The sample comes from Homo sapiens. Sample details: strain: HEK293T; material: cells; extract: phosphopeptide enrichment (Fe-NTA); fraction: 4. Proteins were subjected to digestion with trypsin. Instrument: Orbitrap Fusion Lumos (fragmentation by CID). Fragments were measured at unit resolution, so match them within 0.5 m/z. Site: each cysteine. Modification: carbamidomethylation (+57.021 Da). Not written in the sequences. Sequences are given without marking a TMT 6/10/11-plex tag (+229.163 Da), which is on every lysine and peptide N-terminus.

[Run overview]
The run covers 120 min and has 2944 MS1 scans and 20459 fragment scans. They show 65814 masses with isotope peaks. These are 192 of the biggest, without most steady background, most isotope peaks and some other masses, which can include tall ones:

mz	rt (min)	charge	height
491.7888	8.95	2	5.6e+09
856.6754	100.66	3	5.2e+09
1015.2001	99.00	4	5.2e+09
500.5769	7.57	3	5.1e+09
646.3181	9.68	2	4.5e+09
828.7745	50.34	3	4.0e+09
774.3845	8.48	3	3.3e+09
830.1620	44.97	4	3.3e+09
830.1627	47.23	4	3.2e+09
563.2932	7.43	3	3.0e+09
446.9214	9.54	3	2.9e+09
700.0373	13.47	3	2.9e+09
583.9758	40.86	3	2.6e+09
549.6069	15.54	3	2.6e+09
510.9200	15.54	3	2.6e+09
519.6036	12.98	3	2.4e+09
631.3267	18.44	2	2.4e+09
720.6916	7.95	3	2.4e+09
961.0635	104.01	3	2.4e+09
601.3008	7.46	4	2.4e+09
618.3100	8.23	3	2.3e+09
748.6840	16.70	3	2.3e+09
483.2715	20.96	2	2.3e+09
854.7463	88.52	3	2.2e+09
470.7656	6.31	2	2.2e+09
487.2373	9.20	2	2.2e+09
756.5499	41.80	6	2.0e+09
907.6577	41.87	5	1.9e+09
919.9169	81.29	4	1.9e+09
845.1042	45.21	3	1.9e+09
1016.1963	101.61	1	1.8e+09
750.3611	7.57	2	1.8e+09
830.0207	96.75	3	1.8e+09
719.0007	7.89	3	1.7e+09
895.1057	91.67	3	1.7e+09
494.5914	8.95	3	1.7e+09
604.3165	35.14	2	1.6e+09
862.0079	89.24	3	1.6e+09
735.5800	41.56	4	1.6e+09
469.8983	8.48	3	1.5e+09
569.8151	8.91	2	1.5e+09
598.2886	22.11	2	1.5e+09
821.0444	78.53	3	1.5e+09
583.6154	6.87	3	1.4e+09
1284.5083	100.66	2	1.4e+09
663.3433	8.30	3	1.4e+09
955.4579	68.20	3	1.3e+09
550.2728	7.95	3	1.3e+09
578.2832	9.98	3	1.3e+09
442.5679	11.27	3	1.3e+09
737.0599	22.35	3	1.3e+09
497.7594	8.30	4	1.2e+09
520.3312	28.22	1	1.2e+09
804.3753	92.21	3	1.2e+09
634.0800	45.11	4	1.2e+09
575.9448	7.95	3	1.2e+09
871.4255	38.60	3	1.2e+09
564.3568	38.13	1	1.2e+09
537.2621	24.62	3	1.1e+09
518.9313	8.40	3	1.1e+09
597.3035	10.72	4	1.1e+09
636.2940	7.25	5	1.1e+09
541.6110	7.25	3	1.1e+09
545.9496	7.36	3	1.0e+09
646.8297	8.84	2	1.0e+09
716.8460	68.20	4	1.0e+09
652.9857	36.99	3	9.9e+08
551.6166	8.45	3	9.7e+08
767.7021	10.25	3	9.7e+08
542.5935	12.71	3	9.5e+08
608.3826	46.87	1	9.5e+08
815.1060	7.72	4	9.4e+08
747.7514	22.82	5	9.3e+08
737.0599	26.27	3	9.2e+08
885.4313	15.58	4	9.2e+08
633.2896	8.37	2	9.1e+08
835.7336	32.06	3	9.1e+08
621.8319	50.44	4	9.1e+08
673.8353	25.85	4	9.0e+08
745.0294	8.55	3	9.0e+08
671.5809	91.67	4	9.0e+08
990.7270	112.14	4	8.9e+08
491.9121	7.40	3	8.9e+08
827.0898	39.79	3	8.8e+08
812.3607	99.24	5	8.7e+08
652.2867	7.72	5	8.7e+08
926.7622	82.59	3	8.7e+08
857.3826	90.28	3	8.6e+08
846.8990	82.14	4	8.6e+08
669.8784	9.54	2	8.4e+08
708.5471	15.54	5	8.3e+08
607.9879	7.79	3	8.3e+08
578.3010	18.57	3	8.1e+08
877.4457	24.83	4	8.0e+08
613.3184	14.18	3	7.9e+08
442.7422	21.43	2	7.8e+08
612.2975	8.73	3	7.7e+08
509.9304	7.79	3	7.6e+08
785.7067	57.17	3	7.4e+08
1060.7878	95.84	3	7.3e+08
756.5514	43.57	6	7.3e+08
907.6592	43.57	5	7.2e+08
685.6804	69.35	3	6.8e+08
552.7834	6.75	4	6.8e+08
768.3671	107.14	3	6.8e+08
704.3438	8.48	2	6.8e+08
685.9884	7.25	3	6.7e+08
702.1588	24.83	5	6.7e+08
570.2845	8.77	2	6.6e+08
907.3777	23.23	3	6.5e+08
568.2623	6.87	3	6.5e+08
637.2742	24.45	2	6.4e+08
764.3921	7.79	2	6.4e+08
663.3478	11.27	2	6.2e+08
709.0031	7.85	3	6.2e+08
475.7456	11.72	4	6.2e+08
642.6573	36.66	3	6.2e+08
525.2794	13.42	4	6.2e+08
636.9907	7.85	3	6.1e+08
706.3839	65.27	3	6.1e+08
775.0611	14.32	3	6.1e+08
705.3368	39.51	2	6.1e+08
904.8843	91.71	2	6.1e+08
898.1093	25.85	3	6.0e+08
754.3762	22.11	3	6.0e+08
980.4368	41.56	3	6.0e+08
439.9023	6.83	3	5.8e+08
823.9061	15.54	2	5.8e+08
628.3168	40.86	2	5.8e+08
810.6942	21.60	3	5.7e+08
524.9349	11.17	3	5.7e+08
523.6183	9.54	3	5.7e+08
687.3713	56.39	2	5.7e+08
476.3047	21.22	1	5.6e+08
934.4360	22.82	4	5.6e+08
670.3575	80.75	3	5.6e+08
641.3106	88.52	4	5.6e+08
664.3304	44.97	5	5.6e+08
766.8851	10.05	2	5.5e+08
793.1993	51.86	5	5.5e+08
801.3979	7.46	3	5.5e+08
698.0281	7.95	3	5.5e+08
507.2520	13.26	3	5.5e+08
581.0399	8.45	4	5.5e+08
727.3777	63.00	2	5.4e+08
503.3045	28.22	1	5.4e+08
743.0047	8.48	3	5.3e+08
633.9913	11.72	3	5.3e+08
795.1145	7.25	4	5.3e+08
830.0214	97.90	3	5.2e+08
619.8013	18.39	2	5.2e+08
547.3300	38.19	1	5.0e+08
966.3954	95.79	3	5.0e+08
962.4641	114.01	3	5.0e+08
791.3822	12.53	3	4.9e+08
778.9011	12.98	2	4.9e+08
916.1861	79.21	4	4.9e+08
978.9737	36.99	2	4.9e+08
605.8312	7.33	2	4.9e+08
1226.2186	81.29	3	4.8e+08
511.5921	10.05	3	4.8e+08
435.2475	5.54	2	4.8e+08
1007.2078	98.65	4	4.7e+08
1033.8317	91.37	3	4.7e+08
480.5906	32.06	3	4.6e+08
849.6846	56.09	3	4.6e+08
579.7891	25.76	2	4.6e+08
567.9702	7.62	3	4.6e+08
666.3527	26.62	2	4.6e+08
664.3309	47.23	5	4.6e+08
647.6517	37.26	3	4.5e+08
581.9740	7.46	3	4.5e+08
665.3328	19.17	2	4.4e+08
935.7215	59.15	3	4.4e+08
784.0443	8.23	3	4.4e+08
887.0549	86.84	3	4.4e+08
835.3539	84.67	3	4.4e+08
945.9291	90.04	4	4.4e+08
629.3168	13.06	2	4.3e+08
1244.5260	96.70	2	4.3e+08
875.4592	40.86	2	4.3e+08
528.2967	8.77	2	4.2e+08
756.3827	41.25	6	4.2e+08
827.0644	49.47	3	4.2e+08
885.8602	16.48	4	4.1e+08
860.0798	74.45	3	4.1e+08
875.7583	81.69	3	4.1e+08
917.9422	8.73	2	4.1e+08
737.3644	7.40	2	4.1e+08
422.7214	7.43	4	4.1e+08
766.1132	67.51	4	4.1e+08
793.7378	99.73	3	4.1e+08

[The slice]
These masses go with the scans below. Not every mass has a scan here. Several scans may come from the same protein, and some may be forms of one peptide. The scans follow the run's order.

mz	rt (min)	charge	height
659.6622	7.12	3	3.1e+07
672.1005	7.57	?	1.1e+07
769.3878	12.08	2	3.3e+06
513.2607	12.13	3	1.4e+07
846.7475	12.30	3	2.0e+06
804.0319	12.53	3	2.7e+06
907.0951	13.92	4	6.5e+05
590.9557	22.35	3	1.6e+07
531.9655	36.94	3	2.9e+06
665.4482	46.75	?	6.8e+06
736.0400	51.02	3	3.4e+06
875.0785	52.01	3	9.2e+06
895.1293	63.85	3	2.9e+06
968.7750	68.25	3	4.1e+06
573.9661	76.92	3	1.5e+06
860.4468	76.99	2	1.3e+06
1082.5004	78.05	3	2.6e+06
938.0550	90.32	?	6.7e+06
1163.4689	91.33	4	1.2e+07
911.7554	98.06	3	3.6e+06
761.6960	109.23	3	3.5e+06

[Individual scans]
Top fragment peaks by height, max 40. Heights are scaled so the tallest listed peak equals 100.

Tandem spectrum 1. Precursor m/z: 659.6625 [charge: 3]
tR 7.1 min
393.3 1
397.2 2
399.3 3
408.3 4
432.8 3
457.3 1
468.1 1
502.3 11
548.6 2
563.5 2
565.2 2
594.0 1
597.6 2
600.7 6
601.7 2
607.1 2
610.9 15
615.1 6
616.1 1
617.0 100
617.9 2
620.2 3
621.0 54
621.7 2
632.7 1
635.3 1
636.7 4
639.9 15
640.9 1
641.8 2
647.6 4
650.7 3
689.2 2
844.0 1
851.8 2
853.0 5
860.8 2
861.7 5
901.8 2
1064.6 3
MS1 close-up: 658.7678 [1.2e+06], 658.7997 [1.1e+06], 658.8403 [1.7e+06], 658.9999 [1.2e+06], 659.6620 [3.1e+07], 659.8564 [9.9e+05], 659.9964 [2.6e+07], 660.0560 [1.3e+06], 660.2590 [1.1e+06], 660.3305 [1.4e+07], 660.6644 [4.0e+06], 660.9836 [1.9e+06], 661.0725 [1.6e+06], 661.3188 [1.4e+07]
Best match: GSQPPPAAES[Phospho]QSSLRR (weak) / GSQPPPAAESQSS[Phospho]LRR (very weak) / GSQPPPAAESQS[Phospho]SLRR (very weak)
From: Band 4.1-like protein 2 (EPB41L2, O43491)
Fragment matches, taking the likeliest candidate:
408.3 y7-H3PO4^2+
502.3 b3
853.0 b15-H3PO4^2+
901.8 b15^2+
1064.6 b9

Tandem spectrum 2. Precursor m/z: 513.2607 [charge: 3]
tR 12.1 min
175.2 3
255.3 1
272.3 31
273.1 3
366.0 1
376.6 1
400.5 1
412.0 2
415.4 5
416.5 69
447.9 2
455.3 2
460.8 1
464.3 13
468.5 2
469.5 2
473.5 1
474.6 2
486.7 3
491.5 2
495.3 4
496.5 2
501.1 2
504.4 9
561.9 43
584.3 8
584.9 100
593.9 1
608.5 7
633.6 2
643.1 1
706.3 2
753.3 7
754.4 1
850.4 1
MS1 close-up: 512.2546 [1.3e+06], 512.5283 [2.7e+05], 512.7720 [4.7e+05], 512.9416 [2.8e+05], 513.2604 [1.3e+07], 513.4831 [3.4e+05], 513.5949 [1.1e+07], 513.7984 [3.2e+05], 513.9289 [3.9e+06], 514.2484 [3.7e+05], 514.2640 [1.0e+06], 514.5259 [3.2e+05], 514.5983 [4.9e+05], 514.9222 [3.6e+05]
Best match: ADPYRPVAS[Phospho]PR (very strong)
From: Zinc finger protein ZIC 3 (ZIC3, O60481)
Fragment matches:
175.2 y1
272.3 y2
416.5 b2
464.3 y8-H3PO4^2+
495.3 b3-H2O
504.4 y8-H2O^2+
561.9 y9^2+
584.9 b9-H3PO4^2+
608.5 y6-H3PO4
633.6 b10-H3PO4^2+

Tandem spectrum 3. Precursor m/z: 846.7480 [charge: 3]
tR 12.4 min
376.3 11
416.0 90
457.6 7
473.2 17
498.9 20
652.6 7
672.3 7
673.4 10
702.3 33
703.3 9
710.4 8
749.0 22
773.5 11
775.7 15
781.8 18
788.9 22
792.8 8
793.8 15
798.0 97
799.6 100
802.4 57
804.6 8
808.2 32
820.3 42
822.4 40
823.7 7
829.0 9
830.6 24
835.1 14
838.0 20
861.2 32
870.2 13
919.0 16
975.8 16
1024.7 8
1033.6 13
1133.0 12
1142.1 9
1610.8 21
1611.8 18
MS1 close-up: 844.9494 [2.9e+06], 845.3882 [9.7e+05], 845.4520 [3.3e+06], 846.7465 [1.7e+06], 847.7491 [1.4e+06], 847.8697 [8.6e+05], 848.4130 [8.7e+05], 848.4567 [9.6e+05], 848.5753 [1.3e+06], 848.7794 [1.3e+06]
Best match: GADNDGSGSESGYTT[Phospho]PKK (weak) / GADNDGSGSES[Phospho]GYTTPKK (very weak) / GADNDGSGSESGYT[Phospho]TPKK (very weak) / GADNDGSGS[Phospho]ESGYTTPKK (very weak)
From: FMR1-interacting protein NUFIP2 (NUFIP2, Q7Z417)
Fragment matches, taking the likeliest candidate:
376.3 y1
416.0 y3^2+
457.6 y4-H3PO4^2+
473.2 b3
702.3 b5
703.3 b5 isotope
710.4 y8^2+
798.0 y11-H3PO4^2+
830.6 y3
838.0 y11-H2O^2+
870.2 y13-H3PO4^2+
919.0 y13^2+
1024.7 y15-H2O^2+
1033.6 y15^2+
1610.8 b15-H3PO4
1611.8 b15-H3PO4 isotope

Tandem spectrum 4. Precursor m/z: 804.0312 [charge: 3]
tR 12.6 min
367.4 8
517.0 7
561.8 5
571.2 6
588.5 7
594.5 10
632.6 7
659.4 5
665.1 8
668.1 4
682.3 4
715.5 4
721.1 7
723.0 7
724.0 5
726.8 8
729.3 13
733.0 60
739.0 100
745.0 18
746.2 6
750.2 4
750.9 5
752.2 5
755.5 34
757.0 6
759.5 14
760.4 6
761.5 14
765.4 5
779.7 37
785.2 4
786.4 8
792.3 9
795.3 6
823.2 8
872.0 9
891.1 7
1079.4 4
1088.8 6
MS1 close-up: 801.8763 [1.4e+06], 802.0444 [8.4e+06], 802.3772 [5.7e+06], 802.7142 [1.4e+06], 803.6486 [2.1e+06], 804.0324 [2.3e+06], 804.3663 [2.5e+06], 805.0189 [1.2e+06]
Best match: no confident match

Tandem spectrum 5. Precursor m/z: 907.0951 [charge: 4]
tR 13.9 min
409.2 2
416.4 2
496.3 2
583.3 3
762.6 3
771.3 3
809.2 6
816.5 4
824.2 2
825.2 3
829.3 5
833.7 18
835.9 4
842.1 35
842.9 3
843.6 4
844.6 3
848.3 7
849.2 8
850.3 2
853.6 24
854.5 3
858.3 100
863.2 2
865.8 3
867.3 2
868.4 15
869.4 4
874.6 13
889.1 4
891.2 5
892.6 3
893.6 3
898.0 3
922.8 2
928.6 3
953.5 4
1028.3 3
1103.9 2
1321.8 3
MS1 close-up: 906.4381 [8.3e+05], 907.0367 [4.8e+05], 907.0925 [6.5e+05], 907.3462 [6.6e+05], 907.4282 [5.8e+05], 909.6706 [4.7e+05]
Best match: ELVGDTGS[Phospho]QEGDHEPS[Phospho]GS[Phospho]ETEEDTSSSPHR (very weak) / ELVGDTGSQEGDHEPS[Phospho]GS[Phospho]ET[Phospho]EEDTSSSPHR (very weak) / ELVGDTGS[Phospho]QEGDHEPSGS[Phospho]ET[Phospho]EEDTSSSPHR (very weak) / ELVGDT[Phospho]GS[Phospho]QEGDHEPSGS[Phospho]ETEEDTSSSPHR (very weak)
From: Small integral membrane protein 13 (SMIM13, P0DJ93), if the peptide is right
Fragment matches, taking the likeliest candidate:
409.2 y3
496.3 y4
583.3 y5
816.5 a6
833.7 b14-H3PO4^2+
853.6 y22^3+
868.4 y8-H2O
874.6 y15-H2O^2+
1321.8 b22-H3PO4^2+

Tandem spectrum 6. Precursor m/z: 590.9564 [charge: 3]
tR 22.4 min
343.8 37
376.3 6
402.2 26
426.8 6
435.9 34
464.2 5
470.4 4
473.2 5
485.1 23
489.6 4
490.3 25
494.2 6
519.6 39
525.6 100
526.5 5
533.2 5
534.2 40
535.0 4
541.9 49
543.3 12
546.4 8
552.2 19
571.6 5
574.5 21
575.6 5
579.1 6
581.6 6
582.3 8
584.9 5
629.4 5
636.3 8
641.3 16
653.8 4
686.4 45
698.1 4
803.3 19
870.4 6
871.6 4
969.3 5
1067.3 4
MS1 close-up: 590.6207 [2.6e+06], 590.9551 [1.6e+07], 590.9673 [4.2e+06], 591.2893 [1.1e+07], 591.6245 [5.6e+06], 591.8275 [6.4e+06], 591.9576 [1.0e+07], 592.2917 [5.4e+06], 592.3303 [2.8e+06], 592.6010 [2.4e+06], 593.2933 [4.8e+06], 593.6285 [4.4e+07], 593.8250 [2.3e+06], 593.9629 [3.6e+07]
Best match: S[Phospho]HSLS[Phospho]PSPVNK (weak) / SHS[Phospho]LS[Phospho]PSPVNK (weak)
From: Centrosomal protein of 95 kDa (CEP95, Q96GE4)
Fragment matches, taking the likeliest candidate:
343.8 y4^2+
376.3 y1
402.2 b5-H3PO4^2+
435.9 y6^2+
470.4 y7-H3PO4^2+
473.2 y2-NH3
490.3 y2
494.2 b7-H3PO4^2+
519.6 y7^2+
534.2 b2
535.0 b2 isotope
636.3 b4-H3PO4
641.3 b9^2+
686.4 y4
803.3 b5-H3PO4
870.4 y6
871.6 y6 isotope

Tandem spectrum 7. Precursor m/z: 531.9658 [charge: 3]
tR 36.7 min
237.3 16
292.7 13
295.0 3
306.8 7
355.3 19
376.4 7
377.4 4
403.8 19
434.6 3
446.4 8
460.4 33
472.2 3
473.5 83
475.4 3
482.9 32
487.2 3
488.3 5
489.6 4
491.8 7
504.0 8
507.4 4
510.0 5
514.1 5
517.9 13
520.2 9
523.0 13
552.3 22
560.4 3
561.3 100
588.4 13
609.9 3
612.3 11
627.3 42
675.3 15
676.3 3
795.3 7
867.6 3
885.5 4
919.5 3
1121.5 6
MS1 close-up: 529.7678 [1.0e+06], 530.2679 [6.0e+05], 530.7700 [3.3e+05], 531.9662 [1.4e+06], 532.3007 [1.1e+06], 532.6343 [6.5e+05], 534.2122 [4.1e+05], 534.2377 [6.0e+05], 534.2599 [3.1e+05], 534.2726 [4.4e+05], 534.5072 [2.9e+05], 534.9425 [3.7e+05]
Best match: SES[Dehydrated]PPPLSDPK (moderate) / S[Dehydrated]ESPPPLSDPK (very weak)
From: Bromodomain-containing protein 3 (BRD3, Q15059)
Fragment matches, taking the likeliest candidate:
237.3 y2^2+
295.0 y3^2+
355.3 b5^2+
376.4 y1
403.8 b6^2+
446.4 b2
460.4 b7^2+
473.5 y2
482.9 y7-H2O^2+
487.2 a3
491.8 y7^2+
504.0 b8^2+
552.3 b9-H2O^2+
561.3 b9^2+
588.4 y3
609.9 b10^2+
612.3 b4
675.3 y4
676.3 y4 isotope
867.6 y6-H2O
885.5 y6
919.5 b7
1121.5 b9

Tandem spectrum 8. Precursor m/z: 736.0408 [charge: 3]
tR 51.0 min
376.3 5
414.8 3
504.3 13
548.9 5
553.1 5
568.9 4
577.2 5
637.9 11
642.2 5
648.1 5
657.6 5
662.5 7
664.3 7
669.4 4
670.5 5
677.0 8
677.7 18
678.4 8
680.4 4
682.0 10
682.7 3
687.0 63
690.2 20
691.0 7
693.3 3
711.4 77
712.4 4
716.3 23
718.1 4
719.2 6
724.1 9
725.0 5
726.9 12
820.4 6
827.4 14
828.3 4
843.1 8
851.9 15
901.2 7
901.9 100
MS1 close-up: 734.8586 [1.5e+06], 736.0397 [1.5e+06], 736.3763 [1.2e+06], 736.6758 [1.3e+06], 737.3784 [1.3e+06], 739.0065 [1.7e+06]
Best match: SS[Phospho]ITEPEGPNGPNIQK (weak) / S[Phospho]SITEPEGPNGPNIQK (very weak) / SSIT[Phospho]EPEGPNGPNIQK (very weak)
From: Apoptosis-stimulating of p53 protein 2 (TP53BP2, Q13625)
Fragment matches, taking the likeliest candidate:
376.3 y1
504.3 y2
548.9 y8^2+
577.2 y9^2+
680.4 b4-H2O
690.2 b11^2+ or y11^2+
827.4 b5
828.3 b5 isotope
843.1 b14-H2O^2+
851.9 b14^2+

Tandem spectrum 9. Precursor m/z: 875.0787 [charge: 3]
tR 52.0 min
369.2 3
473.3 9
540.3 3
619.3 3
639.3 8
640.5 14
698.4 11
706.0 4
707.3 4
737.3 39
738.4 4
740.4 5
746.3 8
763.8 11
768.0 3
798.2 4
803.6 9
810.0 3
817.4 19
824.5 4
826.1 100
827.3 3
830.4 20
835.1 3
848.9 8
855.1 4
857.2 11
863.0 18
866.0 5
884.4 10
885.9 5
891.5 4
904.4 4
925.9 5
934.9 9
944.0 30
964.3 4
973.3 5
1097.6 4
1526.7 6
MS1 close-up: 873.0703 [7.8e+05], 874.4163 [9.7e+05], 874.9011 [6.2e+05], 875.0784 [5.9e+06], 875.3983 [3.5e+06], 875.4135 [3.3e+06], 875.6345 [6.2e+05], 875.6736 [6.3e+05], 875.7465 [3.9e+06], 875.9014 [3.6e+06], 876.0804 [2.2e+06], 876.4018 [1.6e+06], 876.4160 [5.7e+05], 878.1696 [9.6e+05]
Best match: TDNSVASS[Phospho]PSSAISTATPS[Phospho]PK (moderate) / TDNSVASSPS[Phospho]SAISTATPS[Phospho]PK (very weak) / TDNSVASSPSS[Phospho]AISTATPS[Phospho]PK (very weak)
From: Lysine-specific demethylase 6A (KDM6A, O15550)
Fragment matches, taking the likeliest candidate:
369.2 y4^2+
473.3 y2
639.3 y4-H3PO4
640.5 y3
698.4 b12-H2O^2+
707.3 b12^2+
737.3 y4
738.4 y4 isotope
740.4 y5-H3PO4
746.3 b5
763.8 b13^2+
768.0 y13-H2O^2+
817.4 b6
848.9 b15-H2O^2+
855.1 y15-H3PO4^2+
884.4 b16-H2O^2+
891.5 y6-H2O
904.4 b7
934.9 b17-H2O^2+
944.0 b17^2+ or b18-H3PO4^2+
973.3 b8-H3PO4
1097.6 y8
1526.7 b13

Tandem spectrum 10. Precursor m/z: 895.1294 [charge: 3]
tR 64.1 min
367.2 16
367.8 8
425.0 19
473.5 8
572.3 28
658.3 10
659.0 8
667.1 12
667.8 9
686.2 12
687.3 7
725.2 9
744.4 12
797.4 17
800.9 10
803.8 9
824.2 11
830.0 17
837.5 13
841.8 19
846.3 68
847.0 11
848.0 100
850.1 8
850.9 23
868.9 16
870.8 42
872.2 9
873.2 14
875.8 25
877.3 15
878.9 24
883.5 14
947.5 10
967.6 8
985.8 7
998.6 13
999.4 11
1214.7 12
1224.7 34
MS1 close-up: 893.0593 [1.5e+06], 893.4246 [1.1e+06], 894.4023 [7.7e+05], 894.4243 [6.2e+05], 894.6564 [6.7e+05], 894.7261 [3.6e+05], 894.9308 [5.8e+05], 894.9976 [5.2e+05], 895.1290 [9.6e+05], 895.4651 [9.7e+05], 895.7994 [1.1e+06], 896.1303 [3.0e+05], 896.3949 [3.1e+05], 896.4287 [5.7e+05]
Best match: GGIDNPAITS[Phospho]DQELDDKK (weak) / GGIDNPAIT[Phospho]SDQELDDKK (very weak)
From: Rho GTPase-activating protein 5 (ARHGAP5, Q13017)
Fragment matches, taking the likeliest candidate:
425.0 y3^2+
473.5 y4-H2O^2+
572.3 b4
686.2 b5
725.2 y8^2+
837.5 b7-NH3
850.1 y10-H2O^2+
967.6 b8

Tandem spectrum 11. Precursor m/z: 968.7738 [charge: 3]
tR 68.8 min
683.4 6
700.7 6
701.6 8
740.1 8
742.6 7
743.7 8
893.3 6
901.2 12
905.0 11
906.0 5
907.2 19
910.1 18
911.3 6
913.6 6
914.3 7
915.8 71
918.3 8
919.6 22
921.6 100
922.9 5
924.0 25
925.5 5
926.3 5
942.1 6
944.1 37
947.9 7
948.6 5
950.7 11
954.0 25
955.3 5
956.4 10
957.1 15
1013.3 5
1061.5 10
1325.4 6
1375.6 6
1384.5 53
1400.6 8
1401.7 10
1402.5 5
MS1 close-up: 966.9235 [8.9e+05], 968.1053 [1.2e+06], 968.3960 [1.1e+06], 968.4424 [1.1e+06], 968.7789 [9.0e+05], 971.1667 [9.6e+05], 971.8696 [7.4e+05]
Best match: not identified

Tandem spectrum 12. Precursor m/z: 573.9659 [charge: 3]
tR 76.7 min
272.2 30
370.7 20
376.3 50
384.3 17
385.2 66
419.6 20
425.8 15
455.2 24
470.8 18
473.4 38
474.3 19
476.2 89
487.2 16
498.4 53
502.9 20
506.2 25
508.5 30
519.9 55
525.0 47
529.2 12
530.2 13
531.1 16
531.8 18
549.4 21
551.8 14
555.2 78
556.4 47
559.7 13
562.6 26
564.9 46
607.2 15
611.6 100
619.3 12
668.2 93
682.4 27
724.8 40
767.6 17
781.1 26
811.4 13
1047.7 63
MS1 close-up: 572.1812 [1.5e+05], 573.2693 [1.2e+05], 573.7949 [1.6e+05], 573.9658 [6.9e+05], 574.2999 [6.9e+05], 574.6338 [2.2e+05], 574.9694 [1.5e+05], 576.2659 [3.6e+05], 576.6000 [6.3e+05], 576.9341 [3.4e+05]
Best match: SES[Phospho]PQAEALLLPR (strong) / S[Phospho]ESPQAEALLLPR (very weak)
From: Isoform 4 of Sterile alpha motif domain-containing protein 11 (SAMD11, Q96NU1-4)
Fragment matches, taking the likeliest candidate:
272.2 y2
385.2 y3
455.2 b6^2+
470.8 b7-H3PO4^2+
498.4 y4
506.2 b8-H3PO4^2+ or y9^2+
519.9 b7^2+
555.2 b8^2+
611.6 b9^2+ or y5
619.3 b10-H3PO4^2+
668.2 b10^2+
682.4 y6
724.8 b11^2+ or b12-H3PO4^2+
811.4 b6-H3PO4 or y7

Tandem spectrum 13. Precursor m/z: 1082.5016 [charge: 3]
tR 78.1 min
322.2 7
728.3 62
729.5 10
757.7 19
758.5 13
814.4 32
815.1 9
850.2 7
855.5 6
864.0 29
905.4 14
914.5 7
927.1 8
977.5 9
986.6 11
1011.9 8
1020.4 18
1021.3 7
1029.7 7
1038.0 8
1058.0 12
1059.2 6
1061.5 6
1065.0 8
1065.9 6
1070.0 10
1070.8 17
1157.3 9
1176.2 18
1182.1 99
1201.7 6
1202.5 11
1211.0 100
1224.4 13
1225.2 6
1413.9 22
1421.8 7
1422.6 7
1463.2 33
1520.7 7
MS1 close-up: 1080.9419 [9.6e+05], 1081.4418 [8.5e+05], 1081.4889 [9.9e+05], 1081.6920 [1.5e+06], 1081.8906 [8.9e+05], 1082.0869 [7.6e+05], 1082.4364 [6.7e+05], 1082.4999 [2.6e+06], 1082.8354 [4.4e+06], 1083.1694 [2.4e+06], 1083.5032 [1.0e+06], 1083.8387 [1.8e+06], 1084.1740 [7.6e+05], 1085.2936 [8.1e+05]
Best match: GQVTLYEHNNELVTGSSYES[Phospho]PPPDFR (very weak) / GQVTLYEHNNELVTGS[Phospho]SYESPPPDFR (very weak) / GQVTLYEHNNELVTGSS[Phospho]YESPPPDFR (very weak) / GQVTLYEHNNELVT[Phospho]GSSYESPPPDFR (very weak)
From: Aladin (AAAS, Q9NRG9)
Fragment matches, taking the likeliest candidate:
322.2 y2
728.3 y6 or b5
757.7 b11^2+
814.4 b12^2+
864.0 b13^2+
905.4 b14-H2O^2+ or y23-H2O^3+
914.5 b14^2+
977.5 b16-H2O^2+
986.6 b16^2+
1020.4 b7
1021.3 b7 isotope
1029.7 b17^2+
1157.3 b8
1176.2 b19^2+
1211.0 b20-H3PO4^2+ or y21-H3PO4^2+
1413.9 b24-H3PO4^2+
1520.7 y14-H3PO4

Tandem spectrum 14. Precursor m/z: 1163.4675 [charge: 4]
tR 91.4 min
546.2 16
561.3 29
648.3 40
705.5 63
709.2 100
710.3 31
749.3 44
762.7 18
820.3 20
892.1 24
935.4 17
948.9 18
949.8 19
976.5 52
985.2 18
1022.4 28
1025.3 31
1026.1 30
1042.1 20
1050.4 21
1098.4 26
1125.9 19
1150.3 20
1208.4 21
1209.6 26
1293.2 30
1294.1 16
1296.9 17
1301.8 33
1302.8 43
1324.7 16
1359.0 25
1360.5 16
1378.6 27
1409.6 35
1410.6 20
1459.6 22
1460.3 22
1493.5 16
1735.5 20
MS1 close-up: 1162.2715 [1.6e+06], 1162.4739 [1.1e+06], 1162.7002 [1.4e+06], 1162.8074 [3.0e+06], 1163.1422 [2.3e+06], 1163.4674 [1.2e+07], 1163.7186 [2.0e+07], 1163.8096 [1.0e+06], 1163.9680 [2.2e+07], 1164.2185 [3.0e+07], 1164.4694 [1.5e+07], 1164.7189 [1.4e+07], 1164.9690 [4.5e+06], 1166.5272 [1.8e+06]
Best match: TQSYPTDWSDDES[Phospho]NNPFSSTDANGDSNPFDDDATSGTEVR (weak) / TQSYPTDWS[Phospho]DDESNNPFSSTDANGDSNPFDDDATSGTEVR (very weak) / TQSYPTDWSDDESNNPFS[Phospho]STDANGDSNPFDDDATSGTEVR (very weak) / TQSYPTDWSDDESNNPFSS[Phospho]TDANGDSNPFDDDATSGTEVR (very weak)
From: Protein kinase C and casein kinase substrate in neurons protein 2 (PACSIN2, Q9UNF0), if the peptide is right
Fragment matches, taking the likeliest candidate:
546.2 b3
561.3 y5
648.3 y6
705.5 y13^2+
709.2 b4
710.3 b4 isotope
749.3 y7
820.3 y8
892.1 y17^2+
935.4 y9
948.9 y18^2+
1022.4 b7
1042.1 y20^2+
1050.4 y10
1208.4 b8
1301.8 y25^2+
1359.0 y26^2+
1409.6 y13

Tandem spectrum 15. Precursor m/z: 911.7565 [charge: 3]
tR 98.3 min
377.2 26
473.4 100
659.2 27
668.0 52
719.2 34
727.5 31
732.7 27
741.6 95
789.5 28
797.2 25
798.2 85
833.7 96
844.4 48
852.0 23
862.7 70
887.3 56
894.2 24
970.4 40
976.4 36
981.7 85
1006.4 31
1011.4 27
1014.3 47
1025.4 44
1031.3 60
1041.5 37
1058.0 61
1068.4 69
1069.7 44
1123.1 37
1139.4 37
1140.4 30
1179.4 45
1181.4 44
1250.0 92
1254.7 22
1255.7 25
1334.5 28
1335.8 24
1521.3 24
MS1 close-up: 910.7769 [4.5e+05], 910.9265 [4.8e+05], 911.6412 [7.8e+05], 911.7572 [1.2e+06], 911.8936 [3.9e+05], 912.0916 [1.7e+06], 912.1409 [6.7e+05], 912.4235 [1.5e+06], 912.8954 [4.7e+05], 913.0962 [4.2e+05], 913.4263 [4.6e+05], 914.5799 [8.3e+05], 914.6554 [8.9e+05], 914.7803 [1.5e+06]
Best match: ILEYNNENDFLAGS[Phospho]PDAAIDSR (strong)
From: RNA-binding protein MEX3A (MEX3A, A1L020)
Fragment matches:
377.2 y3
798.2 b11^2+
833.7 b12^2+
844.4 y8
887.3 y17-H3PO4^2+
970.4 y10-H3PO4
976.4 b6
1011.4 y9
1068.4 y10
1139.4 y11 or y20^2+
1179.4 b19^2+
1334.5 b9

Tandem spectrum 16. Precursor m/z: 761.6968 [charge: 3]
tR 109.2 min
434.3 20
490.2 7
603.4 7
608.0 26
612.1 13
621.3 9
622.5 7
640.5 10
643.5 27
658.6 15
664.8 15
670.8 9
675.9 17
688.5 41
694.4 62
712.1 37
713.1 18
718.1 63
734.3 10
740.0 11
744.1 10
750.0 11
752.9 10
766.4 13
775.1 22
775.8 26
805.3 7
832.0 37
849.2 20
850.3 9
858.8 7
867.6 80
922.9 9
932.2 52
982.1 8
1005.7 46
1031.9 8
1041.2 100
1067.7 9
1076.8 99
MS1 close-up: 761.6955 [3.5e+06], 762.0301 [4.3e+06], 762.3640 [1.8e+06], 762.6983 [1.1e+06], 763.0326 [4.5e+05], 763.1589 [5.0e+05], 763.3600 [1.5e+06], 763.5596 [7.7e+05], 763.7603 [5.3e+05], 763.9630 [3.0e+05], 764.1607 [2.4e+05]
Best match: unidentified

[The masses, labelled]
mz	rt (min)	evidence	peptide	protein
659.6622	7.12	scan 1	GSQPPPAAES[Phospho]QSSLRR (site uncertain)	EPB41L2
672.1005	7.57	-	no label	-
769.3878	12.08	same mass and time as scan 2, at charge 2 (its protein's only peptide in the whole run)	ADPYRPVAS[Phospho]PR	ZIC3 (rests on one peptide)
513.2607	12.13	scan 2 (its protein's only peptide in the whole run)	ADPYRPVAS[Phospho]PR	ZIC3 (rests on one peptide)
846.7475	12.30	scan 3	GADNDGSGSESGYTT[Phospho]PKK (site uncertain)	NUFIP2
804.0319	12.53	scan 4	no label	-
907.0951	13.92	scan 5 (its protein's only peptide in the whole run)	ELVGDTGS[Phospho]QEGDHEPS[Phospho]GS[Phospho]ETEEDTSSSPHR (only a guess)	SMIM13, if the peptide is right (rests on one peptide)
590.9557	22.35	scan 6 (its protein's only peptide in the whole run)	S[Phospho]HSLS[Phospho]PSPVNK (site uncertain)	CEP95 (rests on one peptide)
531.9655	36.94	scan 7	SES[Dehydrated]PPPLSDPK (site uncertain)	BRD3
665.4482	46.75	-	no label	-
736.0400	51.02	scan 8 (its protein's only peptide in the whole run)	SS[Phospho]ITEPEGPNGPNIQK (site uncertain)	TP53BP2 (rests on one peptide)
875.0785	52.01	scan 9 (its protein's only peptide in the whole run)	TDNSVASS[Phospho]PSSAISTATPS[Phospho]PK (site uncertain)	KDM6A (rests on one peptide)
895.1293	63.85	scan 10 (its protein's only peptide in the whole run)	GGIDNPAITS[Phospho]DQELDDKK (site uncertain)	ARHGAP5 (rests on one peptide)
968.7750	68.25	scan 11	no label	-
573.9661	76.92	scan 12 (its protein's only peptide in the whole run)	SES[Phospho]PQAEALLLPR (site uncertain)	SAMD11 (rests on one peptide)
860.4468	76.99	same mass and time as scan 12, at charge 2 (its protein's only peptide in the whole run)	SES[Phospho]PQAEALLLPR (site uncertain)	SAMD11 (rests on one peptide)
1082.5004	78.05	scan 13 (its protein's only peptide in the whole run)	GQVTLYEHNNELVTGSSYES[Phospho]PPPDFR (site uncertain)	AAAS (rests on one peptide)
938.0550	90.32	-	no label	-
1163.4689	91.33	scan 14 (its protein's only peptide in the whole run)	TQSYPTDWSDDES[Phospho]NNPFSSTDANGDSNPFDDDATSGTEVR (only a guess)	PACSIN2, if the peptide is right (rests on one peptide)
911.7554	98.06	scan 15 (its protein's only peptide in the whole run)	ILEYNNENDFLAGS[Phospho]PDAAIDSR	MEX3A (rests on one peptide)
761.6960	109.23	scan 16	no label	-